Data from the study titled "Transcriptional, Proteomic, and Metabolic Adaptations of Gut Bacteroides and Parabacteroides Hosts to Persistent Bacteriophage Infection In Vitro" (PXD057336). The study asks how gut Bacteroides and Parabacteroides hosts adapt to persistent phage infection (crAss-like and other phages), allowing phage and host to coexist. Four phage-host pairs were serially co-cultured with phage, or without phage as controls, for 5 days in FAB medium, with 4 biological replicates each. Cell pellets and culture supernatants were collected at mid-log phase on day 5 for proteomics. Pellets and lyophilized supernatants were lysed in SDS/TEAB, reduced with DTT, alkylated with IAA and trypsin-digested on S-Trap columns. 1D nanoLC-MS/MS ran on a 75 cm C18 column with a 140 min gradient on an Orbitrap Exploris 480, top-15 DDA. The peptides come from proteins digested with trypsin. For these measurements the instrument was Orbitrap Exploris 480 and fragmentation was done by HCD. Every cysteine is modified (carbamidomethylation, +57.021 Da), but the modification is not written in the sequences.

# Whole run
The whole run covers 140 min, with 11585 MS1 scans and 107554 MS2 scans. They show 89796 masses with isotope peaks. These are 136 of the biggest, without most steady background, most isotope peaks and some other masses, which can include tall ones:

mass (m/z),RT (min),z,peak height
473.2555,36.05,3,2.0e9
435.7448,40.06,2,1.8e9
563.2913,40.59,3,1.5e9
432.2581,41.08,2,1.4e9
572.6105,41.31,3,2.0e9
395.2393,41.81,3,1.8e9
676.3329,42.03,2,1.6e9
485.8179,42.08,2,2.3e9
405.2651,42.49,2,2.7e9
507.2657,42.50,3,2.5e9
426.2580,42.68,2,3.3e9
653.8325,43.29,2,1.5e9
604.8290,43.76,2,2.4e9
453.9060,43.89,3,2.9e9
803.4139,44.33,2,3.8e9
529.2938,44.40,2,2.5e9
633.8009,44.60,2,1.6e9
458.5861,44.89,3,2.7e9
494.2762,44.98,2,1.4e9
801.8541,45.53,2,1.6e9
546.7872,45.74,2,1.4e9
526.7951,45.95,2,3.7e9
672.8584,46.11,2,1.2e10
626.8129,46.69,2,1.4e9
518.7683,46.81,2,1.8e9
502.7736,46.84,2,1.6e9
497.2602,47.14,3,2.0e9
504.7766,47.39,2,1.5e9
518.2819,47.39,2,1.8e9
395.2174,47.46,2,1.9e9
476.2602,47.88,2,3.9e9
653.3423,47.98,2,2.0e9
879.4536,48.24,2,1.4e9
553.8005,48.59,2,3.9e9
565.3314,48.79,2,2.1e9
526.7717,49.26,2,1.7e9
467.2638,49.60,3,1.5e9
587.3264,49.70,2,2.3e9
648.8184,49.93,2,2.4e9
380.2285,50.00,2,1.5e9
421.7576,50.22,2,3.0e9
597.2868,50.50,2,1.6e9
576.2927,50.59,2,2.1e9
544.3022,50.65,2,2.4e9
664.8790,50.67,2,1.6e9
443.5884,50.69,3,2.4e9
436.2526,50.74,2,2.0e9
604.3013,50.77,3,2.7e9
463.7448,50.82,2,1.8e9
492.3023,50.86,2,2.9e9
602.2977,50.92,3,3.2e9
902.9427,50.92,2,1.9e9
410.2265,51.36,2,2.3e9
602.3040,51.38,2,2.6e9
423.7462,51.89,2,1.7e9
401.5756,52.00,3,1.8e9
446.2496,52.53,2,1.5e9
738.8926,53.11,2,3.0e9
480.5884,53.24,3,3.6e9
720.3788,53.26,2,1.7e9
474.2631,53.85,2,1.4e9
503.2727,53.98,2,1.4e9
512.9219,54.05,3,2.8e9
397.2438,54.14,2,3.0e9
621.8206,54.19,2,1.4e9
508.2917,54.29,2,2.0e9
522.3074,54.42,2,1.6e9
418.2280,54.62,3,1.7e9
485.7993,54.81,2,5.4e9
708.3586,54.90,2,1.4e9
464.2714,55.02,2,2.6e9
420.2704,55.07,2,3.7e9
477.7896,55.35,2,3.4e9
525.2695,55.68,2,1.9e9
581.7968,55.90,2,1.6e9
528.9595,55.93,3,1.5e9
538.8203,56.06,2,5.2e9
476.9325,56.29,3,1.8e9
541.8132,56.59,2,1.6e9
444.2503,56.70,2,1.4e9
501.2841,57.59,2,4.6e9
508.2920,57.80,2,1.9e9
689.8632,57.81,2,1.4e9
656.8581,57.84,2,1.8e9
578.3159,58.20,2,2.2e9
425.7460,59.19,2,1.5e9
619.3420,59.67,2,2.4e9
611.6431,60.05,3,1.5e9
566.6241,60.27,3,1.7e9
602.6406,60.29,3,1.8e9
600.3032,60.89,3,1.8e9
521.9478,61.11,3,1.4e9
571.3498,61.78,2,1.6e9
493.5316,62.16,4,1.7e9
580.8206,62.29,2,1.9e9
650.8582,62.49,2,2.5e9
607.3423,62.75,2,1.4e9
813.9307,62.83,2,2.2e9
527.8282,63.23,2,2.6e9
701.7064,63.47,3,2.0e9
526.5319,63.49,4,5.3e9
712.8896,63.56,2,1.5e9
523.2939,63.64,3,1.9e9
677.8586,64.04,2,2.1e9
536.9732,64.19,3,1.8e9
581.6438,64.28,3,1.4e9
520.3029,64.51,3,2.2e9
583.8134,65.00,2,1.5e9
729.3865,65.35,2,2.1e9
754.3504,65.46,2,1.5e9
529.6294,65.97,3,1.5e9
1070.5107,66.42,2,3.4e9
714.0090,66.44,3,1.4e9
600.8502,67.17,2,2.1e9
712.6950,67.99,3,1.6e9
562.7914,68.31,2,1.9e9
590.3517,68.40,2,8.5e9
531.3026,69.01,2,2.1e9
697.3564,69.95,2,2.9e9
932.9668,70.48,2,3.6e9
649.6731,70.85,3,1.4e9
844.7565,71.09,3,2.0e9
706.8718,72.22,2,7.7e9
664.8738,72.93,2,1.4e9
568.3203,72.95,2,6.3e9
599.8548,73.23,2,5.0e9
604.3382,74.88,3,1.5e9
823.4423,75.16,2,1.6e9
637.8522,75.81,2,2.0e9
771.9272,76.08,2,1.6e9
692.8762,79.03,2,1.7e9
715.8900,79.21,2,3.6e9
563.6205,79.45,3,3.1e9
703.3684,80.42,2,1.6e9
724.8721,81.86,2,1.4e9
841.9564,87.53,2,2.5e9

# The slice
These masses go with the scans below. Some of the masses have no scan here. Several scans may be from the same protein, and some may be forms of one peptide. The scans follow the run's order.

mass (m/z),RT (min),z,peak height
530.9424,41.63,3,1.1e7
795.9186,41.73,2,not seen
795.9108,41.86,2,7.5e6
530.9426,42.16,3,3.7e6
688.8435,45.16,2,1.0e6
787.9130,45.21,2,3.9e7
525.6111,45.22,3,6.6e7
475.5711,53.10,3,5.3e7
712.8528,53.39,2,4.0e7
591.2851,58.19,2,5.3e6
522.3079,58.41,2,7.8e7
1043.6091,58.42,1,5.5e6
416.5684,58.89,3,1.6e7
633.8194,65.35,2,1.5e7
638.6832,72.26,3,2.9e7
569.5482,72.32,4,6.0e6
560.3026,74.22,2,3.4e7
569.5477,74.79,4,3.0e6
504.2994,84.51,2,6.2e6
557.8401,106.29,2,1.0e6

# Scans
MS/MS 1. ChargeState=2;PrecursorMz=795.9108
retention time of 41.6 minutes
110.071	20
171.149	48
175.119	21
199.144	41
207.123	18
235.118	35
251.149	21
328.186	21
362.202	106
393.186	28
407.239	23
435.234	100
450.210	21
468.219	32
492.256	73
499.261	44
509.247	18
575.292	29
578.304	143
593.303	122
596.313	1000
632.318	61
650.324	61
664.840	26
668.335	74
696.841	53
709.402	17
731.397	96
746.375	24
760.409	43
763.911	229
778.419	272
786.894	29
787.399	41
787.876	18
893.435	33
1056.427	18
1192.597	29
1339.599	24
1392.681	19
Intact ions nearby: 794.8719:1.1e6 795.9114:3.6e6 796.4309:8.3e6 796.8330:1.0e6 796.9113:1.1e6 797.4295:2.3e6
Annotated peaks:
y1+	175.119
y7+	893.435
y10+	1192.597
y11++	632.318
y12+	1392.681
y12++	696.841
y13++	746.375
b2+	199.144
b3+	328.186
y12-CH4SO++	664.840
a2+	171.149
precursor-CH4SO++	763.911
precursor-NH3++	787.399
Candidates:
1. VVEAGNKEVM(ox)ITER - 0.90

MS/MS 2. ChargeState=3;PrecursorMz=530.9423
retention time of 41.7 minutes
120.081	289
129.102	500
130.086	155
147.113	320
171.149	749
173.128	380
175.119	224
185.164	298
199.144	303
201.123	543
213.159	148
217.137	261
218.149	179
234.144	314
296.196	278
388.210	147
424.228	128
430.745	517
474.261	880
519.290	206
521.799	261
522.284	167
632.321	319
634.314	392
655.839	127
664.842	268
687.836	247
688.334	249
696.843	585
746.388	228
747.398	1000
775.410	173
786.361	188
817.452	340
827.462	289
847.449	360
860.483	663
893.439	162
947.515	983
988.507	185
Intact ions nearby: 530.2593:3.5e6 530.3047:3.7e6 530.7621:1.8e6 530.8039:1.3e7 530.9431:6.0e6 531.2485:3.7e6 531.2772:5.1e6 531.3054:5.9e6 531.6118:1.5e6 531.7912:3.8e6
The same neutral mass as scan 1, at another charge and at about the same time. Recurring here: that scan's b2+, y1+, y7+, y11++ and y12++.
Annotated peaks:
y1+	175.119
y7+	893.439
y11++	632.321
y12++	696.843
b2+	199.144
y12-CH4SO++	664.842
y12-H2O++	687.836
y12-NH3++	688.334
a2+	171.149
Candidates:
1. VVEAGNKEVM(ox)ITER - 0.90

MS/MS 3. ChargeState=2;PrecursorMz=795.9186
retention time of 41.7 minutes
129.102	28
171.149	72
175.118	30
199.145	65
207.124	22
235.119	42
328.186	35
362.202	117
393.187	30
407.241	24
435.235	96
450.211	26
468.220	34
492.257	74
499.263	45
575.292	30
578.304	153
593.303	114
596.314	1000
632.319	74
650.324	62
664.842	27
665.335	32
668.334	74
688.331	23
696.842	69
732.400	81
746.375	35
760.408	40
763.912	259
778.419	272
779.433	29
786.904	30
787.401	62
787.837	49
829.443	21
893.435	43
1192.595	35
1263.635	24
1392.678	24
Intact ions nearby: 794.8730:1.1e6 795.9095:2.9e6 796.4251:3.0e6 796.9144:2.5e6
The same precursor as scan 1 and at about the same time. Shared peaks include that scan's b3+, y1+, y7+, y10+, y11++, y12+, y12++ and y13++.
Annotated peaks:
y1+	175.118
y5+	665.335
y7+	893.435
y10+	1192.595
y11+	1263.635
y11++	632.319
y12+	1392.678
y12++	696.842
y13++	746.375
b2+	199.145
b3+	328.186
y7-CH4SO+	829.443
y12-CH4SO++	664.842
y12-NH3++	688.331
a2+	171.149
precursor-CH4SO++	763.912
precursor-H2O++	786.904
precursor-NH3++	787.401
Candidates:
1. VVEAGNKEVM(ox)ITER - 0.90

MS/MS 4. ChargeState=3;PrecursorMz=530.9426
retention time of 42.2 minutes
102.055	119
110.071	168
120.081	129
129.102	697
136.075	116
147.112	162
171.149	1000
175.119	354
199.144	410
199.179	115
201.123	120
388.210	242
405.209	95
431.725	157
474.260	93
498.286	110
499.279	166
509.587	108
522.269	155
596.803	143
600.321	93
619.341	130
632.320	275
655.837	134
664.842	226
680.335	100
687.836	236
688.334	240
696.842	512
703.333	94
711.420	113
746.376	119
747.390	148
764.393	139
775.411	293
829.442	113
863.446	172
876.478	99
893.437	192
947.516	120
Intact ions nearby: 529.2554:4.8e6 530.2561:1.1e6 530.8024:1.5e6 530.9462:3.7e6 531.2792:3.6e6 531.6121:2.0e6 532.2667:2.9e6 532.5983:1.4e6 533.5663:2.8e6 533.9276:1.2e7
The same precursor as scan 2 and at about the same time. Recurring here: that scan's b2+, y1+, y7+, y11++ and y12++.
Annotated peaks:
y1+	175.119
y3+	405.209
y6+	764.393
y7+	893.437
y10++	596.803
y11++	632.320
y12++	696.842
y13++	746.376
b2+	199.144
y7-CH4SO+	829.442
y11-CH4SO++	600.321
y12-CH4SO++	664.842
y12-H2O++	687.836
y12-NH3++	688.334
a2+	171.149
E immonium	102.055
Candidates:
1. VVEAGNKEVM(ox)ITER - 0.99

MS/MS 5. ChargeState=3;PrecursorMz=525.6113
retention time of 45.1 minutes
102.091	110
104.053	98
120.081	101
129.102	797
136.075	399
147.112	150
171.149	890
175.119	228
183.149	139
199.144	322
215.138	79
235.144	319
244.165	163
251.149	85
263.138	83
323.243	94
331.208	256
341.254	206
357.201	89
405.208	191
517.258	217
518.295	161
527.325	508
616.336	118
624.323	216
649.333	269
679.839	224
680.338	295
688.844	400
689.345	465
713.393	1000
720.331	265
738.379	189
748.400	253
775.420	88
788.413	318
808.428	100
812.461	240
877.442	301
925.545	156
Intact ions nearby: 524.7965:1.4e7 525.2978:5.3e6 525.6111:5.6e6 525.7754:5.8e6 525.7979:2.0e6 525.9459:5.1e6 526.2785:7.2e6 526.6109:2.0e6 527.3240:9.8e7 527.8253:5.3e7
Relative to scan 2, the neutral mass is about 15.99 Da lighter. The peaks in common include scan 2's b2+ and y1+. Moved by the same mass, divided by the ion's charge: scan 2's y7+ to 877.442, y11++ to 624.323, y12++ to 688.844.
Annotated peaks:
y1+	175.119
y3+	405.208
y4+	518.295
y5+	649.333
y6+	748.400
y7+	877.442
y11++	624.323
y12++	688.844
y13++	738.379
b2+	199.144
y12-H2O++	679.839
y12-NH3++	680.338
a2+	171.149
M immonium	104.053
y12++ isotope	689.345
Candidates:
1. VVEAGNKEVMITER - 0.99

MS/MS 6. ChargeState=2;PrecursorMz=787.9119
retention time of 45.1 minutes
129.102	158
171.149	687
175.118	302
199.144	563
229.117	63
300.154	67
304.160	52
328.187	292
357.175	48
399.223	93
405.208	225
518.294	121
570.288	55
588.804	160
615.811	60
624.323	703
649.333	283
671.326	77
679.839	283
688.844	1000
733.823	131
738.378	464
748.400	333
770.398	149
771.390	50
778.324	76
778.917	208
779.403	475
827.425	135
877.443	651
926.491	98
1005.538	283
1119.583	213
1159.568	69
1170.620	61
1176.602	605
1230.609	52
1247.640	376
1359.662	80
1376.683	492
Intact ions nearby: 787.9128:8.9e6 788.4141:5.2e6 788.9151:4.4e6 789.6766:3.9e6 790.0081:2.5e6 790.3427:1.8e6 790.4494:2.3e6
The same neutral mass as scan 5, at another charge and at about the same time. Recurring here: that scan's y3+, y4+, y5+, y6+, y7+, y11++, y12++ and y13++.
Annotated peaks:
y1+	175.118
y2+	304.160
y3+	405.208
y4+	518.294
y5+	649.333
y6+	748.400
y7+	877.443
y8+	1005.538
y9+	1119.583
y10+	1176.602
y10++	588.804
y11+	1247.640
y11++	624.323
y12+	1376.683
y12++	688.844
y13++	738.378
b2+	199.144
b3+	328.187
b4+	399.223
b6+	570.288
b8+	827.425
b9+	926.491
b11+	1170.620
y10-NH3+	1159.568
y11-NH3+	1230.609
y11-NH3++	615.811
y12-NH3+	1359.662
y12-H2O++	679.839
a2+	171.149
precursor-NH3++	779.403
internal VE	229.117
internal VEA	300.154
internal VEAG	357.175
Candidates:
1. VVEAGNKEVMITER - 0.99

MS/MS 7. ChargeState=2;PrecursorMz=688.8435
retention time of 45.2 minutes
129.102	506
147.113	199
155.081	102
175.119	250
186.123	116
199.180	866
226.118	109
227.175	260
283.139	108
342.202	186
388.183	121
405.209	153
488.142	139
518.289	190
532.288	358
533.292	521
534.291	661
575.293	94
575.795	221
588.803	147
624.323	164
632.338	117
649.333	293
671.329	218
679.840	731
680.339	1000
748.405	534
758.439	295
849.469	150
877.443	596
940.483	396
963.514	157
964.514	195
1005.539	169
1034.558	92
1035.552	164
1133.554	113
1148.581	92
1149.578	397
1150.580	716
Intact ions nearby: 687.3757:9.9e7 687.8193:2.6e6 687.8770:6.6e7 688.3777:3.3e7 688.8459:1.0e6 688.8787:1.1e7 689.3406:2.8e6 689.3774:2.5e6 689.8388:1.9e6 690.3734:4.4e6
Compared with scan 6, this peptide measures about 198.14 Da lighter. Recurring here: scan 6's y3+, y4+, y5+, y6+, y7+, y8+, y10++ and y11++.
Annotated peaks:
y1+	175.119
y3+	405.209
y4+	518.289
y5+	649.333
y6+	748.405
y7+	877.443
y8+	1005.539
y10++	588.803
y11++	624.323
y3-NH3+	388.183
precursor-H2O++	679.840
precursor-H2O++ isotope	680.339
Candidates:
1. EAGNKEVMITER - 0.99

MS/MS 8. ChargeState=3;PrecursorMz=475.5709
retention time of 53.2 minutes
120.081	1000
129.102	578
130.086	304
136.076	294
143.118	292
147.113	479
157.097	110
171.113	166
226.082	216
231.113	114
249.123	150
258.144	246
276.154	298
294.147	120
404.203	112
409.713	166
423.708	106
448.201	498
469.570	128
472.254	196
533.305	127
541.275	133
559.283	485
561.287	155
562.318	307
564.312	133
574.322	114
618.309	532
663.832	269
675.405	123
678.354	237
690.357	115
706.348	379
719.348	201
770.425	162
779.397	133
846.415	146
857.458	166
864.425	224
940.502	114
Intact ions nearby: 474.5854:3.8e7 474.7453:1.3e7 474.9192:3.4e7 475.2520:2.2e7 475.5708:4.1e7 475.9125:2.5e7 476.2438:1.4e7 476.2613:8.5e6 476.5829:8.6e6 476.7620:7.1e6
Annotated peaks:
y1+	147.113
y2+	276.154
y4+	448.201
y5+	561.287
y6+	618.309
y7+	719.348
b4+	472.254
b5+	559.283
b6+	706.348
b7++	404.203
b8+	864.425
y1-H2O+	129.102
y1-NH3+	130.086
y2-H2O+	258.144
b5-H2O+	541.275
b8-H2O+	846.415
b8-H2O++	423.708
a6+	678.354
precursor-H2O+++	469.570
internal GI-CO	143.118
internal GI	171.113
internal FT-H2O	231.113
internal FT	249.123
F immonium	120.081
Candidates:
1. SRLDSFTGIGDEK - 0.99

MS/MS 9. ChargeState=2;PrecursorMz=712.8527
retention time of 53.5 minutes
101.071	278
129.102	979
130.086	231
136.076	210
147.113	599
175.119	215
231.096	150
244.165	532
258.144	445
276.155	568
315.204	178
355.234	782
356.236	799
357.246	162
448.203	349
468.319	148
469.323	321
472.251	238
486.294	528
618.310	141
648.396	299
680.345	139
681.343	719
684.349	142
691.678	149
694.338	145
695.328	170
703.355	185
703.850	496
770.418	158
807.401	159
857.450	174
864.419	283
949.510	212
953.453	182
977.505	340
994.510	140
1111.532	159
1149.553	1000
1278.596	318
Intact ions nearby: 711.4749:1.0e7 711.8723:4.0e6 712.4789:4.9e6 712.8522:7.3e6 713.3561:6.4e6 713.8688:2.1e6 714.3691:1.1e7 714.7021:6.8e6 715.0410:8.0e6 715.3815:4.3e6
Same neutral mass as scan 8, at another charge and at about the same time. Recurring here: that scan's b4+, b8+, y1+, y2+, y4+ and y6+.
Annotated peaks:
y1+	147.113
y2+	276.155
y4+	448.203
y6+	618.310
y9+	953.453
b4+	472.251
b7+	807.401
b8+	864.419
b9+	977.505
b11+	1149.553
b12+	1278.596
y1-H2O+	129.102
y1-NH3+	130.086
y2-H2O+	258.144
a9+	949.510
precursor-H2O++	703.850
Candidates:
1. SRLDSFTGIGDEK - 0.99
Another precursor seems to contribute: VGGAFHSPLMNPAK, 2+, precursor 713.37. Ions: y3+ 315.204, y7+ 770.418, y8+ 857.450, y9+ 994.510, b11+ 1111.532

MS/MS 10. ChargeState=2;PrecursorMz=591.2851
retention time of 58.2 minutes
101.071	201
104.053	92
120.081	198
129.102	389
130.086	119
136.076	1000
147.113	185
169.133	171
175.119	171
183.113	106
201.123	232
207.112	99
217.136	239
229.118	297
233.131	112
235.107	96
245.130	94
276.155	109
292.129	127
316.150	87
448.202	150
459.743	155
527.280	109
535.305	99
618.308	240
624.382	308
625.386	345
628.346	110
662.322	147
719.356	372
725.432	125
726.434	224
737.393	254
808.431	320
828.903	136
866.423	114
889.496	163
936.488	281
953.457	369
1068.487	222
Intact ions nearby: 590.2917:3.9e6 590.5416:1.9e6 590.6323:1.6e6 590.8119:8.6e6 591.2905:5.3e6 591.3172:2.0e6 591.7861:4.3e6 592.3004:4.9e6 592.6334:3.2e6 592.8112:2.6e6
Relative to scan 9, the neutral mass is about 243.14 Da lighter. Shared peaks include scan 9's y1+, y2+, y4+, y6+ and y9+. Shifted by that mass: scan 9's b4+ to 229.118 (b2+ here).
Annotated peaks:
y1+	147.113
y2+	276.155
y4+	448.202
y6+	618.308
y7+	719.356
y8+	866.423
y9+	953.457
y10+	1068.487
b2+	229.118
b3+	316.150
y1-H2O+	129.102
y1-NH3+	130.086
a2+	201.123
F immonium	120.081
Candidates:
1. LDSFTGIGDEK - 0.99

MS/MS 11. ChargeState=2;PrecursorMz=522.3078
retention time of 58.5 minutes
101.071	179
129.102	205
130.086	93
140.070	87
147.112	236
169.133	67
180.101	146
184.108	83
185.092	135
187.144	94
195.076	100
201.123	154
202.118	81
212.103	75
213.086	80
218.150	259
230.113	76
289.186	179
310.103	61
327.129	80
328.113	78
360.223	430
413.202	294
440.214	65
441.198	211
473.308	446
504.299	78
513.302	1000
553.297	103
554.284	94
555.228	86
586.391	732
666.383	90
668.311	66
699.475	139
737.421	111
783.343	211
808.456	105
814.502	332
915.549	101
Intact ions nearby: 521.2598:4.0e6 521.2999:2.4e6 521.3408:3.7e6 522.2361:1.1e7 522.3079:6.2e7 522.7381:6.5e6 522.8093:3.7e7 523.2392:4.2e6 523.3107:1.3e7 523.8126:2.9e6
Annotated peaks:
y1+	147.112
y2+	218.150
y3+	289.186
y4+	360.223
y5+	473.308
y6+	586.391
y7+	699.475
y8+	814.502
y9+	915.549
b2+	230.113
y1-H2O+	129.102
y1-NH3+	130.086
y2-NH3+	201.123
b2-H2O+	212.103
b2-NH3+	213.086
b3-H2O+	327.129
b3-NH3+	328.113
b4-H2O+	440.214
b4-NH3+	441.198
b5-H2O+	553.297
b5-NH3+	554.284
b6-H2O+	666.383
b7-H2O+	737.421
b8-H2O+	808.456
a1+	101.071
a2+	202.118
precursor-H2O++	513.302
Candidates:
1. QTDILIAAAK - 0.99

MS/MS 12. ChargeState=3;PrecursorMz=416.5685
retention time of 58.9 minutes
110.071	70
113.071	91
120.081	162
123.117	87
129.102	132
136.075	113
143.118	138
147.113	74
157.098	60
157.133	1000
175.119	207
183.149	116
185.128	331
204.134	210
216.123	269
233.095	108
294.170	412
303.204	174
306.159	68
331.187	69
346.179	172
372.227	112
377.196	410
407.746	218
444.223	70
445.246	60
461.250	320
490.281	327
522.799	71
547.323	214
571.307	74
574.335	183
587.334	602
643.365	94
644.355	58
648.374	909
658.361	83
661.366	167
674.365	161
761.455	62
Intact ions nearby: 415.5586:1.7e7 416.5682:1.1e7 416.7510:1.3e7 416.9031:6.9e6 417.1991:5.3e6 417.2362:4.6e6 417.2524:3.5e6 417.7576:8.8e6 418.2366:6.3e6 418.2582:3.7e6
Annotated peaks:
y1+	175.119
y2+	306.159
y3+	377.196
y4+	490.281
y5+	587.334
y5++	294.170
y6+	674.365
b4+	461.250
b5+	574.335
b6+	661.366
b6++	331.187
b4-NH3+	444.223
internal FLSP	445.246
F immonium	120.081
Candidates:
1. KGQFLSPLAMR - 0.99

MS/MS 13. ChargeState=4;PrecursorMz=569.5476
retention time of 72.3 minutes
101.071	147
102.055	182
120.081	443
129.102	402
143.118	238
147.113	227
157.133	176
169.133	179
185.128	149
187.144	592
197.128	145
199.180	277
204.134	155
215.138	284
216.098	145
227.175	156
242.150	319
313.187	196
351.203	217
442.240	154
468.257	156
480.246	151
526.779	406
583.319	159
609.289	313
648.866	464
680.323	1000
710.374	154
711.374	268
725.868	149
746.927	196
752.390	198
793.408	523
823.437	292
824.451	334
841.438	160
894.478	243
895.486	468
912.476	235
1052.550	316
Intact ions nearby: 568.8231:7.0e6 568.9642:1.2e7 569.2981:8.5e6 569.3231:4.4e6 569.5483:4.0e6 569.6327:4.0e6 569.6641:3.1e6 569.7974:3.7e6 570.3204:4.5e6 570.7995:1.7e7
Annotated peaks:
y1+	147.113
y7+	823.437
y12++	725.868
b3+	242.150
b4+	313.187
y1-H2O+	129.102
a2+	101.071
E immonium	102.055
F immonium	120.081
Candidates:
1. AGIAVGADGLFIETHEHPEIAK - 0.60
Another precursor seems to contribute: EDLLKGNAAIAEEFGK, 3+, precursor 568.96. Ions: y2+ 204.134, y3+ 351.203, y4+ 480.246, y5+ 609.289, y6+ 680.323, y7+ 793.408, b8+ 841.438, b9+ 912.476

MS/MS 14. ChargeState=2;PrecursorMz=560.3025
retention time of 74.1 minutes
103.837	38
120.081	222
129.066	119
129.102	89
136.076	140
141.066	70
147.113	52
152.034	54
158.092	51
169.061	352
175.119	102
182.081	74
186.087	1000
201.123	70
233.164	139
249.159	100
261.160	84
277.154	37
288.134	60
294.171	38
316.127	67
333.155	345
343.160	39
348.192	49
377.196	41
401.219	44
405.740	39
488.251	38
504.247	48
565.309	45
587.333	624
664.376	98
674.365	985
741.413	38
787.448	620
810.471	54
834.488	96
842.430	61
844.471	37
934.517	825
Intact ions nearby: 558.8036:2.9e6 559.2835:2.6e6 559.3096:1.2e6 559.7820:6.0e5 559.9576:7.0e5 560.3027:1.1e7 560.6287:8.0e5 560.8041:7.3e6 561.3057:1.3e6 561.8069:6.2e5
Relative to scan 12, the neutral mass is about 128.09 Da lighter. Shared peaks include scan 12's y1+, y3+, y5+, y5++ and y6+. Shifted by that mass: that scan's b4+ to 333.155 (b3+ here).
Annotated peaks:
y1+	175.119
y3+	377.196
y5+	587.333
y5++	294.171
y6+	674.365
y7+	787.448
y8+	934.517
b2+	186.087
b3+	333.155
b2-NH3+	169.061
b3-NH3+	316.127
a2+	158.092
internal LS	201.123
internal FL-CO	233.164
internal FL	261.160
internal FLS	348.192
F immonium	120.081
Candidates:
1. GQFLSPLAMR - 0.99

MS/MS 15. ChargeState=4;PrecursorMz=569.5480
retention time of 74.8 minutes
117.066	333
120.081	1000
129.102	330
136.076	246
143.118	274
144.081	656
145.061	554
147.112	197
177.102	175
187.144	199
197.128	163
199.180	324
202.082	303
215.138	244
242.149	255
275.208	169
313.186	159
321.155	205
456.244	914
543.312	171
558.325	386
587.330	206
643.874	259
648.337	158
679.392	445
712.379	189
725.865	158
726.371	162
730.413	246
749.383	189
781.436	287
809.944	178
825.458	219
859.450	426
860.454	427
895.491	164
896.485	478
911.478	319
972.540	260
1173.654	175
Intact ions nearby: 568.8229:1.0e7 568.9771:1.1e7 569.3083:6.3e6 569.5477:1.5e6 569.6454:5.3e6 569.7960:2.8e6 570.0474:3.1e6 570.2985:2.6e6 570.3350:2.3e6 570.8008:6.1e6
Annotated peaks:
y1+	147.112
y12++	725.865
b3+	242.149
b4+	313.186
y1-H2O+	129.102
F immonium	120.081
y12++ isotope	726.371
Candidates:
1. AGIAVGADGLFIETHEHPEIAK - 0.60
Another precursor seems to contribute: SGGFALSLIEATPADKK, 3+, precursor 568.97. Ions: b2+ 145.061, b3+ 202.082, y2+ 275.208, y5+ 558.325, y8+ 859.450, y9+ 972.540

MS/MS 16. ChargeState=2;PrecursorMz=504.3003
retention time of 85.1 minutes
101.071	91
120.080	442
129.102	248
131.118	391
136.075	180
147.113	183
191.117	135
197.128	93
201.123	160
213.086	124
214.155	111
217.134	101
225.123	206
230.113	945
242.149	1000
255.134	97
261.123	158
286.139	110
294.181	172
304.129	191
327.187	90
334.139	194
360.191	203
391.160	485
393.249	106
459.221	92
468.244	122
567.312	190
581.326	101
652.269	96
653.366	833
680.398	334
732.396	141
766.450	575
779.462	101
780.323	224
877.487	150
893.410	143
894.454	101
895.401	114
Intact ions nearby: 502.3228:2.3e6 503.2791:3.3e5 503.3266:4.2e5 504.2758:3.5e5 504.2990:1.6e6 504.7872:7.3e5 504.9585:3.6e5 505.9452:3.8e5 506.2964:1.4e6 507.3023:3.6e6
Annotated peaks:
y1+	147.113
y2+	294.181
y3+	393.249
y5+	653.366
y5++	327.187
y6+	766.450
b2+	242.149
y1-H2O+	129.102
y7-NH3+	877.487
b2-NH3+	225.123
a2+	214.155
internal PY	261.123
internal PYV	360.191
Q immonium	101.071
F immonium	120.080
Y immonium	136.075
Candidates:
1. LQIPYVFK - 0.99

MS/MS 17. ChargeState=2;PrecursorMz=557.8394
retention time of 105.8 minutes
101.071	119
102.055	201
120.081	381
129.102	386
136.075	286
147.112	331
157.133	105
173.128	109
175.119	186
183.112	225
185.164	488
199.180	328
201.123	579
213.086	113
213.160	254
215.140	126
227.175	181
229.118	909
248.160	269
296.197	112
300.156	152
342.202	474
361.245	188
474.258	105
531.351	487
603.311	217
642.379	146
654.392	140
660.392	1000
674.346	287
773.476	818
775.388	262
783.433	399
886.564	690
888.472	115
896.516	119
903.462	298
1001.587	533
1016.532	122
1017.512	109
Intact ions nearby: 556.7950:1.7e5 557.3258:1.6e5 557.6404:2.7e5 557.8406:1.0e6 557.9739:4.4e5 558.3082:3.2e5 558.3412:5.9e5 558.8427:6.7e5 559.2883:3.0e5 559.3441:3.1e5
Annotated peaks:
y1+	147.112
y2+	248.160
y3+	361.245
y5+	531.351
y6+	660.392
y7+	773.476
y8+	886.564
y9+	1001.587
b2+	229.118
b3+	342.202
y1-H2O+	129.102
y6-H2O+	642.379
a2+	201.123
internal LL-CO	199.180
internal LT	215.140
internal LL	227.175
internal LEG	300.156
E immonium	102.055
Candidates:
1. LDLLEGLLTK - 0.99
Another precursor seems to contribute: GLRDVLELTAEDIAR, 3+, precursor 557.64. Ions: y1+ 175.119, y5+ 603.311, b6+ 654.392, y6+ 674.346, b7+ 783.433, y8+ 888.472, b8+ 896.516

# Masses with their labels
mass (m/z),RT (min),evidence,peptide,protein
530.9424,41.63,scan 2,VVEAGNKEVM(ox)ITER,3-deoxy-8-phosphooctulonate synthase (A0AAQ0LND5)
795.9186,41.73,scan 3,VVEAGNKEVM(ox)ITER,3-deoxy-8-phosphooctulonate synthase (A0AAQ0LND5)
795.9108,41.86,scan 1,VVEAGNKEVM(ox)ITER,3-deoxy-8-phosphooctulonate synthase (A0AAQ0LND5)
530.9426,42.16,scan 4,VVEAGNKEVM(ox)ITER,3-deoxy-8-phosphooctulonate synthase (A0AAQ0LND5)
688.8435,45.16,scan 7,EAGNKEVMITER,3-deoxy-8-phosphooctulonate synthase (A0AAQ0LND5)
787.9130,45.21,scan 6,VVEAGNKEVMITER,3-deoxy-8-phosphooctulonate synthase (A0AAQ0LND5)
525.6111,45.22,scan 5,VVEAGNKEVMITER,3-deoxy-8-phosphooctulonate synthase (A0AAQ0LND5)
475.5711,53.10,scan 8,SRLDSFTGIGDEK,3-deoxy-8-phosphooctulonate synthase (A0AAQ0LND5)
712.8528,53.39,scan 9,SRLDSFTGIGDEK,3-deoxy-8-phosphooctulonate synthase (A0AAQ0LND5)
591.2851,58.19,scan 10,LDSFTGIGDEK,3-deoxy-8-phosphooctulonate synthase (A0AAQ0LND5)
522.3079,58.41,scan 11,QTDILIAAAK,3-deoxy-8-phosphooctulonate synthase (A0AAQ0LND5)
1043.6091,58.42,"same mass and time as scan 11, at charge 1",QTDILIAAAK,3-deoxy-8-phosphooctulonate synthase (A0AAQ0LND5)
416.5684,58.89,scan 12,KGQFLSPLAMR,3-deoxy-8-phosphooctulonate synthase (A0AAQ0LND5)
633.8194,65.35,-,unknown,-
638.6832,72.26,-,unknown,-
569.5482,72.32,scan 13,AGIAVGADGLFIETHEHPEIAK (uncertain),"3-deoxy-8-phosphooctulonate synthase (A0AAQ0LND5), if the peptide is right"
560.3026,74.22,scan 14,GQFLSPLAMR,3-deoxy-8-phosphooctulonate synthase (A0AAQ0LND5)
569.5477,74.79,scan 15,AGIAVGADGLFIETHEHPEIAK (uncertain),"3-deoxy-8-phosphooctulonate synthase (A0AAQ0LND5), if the peptide is right"
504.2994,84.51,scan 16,LQIPYVFK,3-deoxy-8-phosphooctulonate synthase (A0AAQ0LND5)
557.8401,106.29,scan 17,LDLLEGLLTK,3-deoxy-8-phosphooctulonate synthase (A0AAQ0LND5)

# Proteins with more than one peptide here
- Scans 1, 2, 3, 4, 5, 6, 7, 8, 9, 10, 11, 12, 14, 16 and 17: 9 peptides of 3-deoxy-8-phosphooctulonate synthase (DWX27_12670, A0AAQ0LND5, Bacteroides intestinalis). These scans cover residues 41-48, 57-69, 114-123, 132-142, 148-161 and 248-257 of its 267 residues. Scans 13 and 15 may belong here too.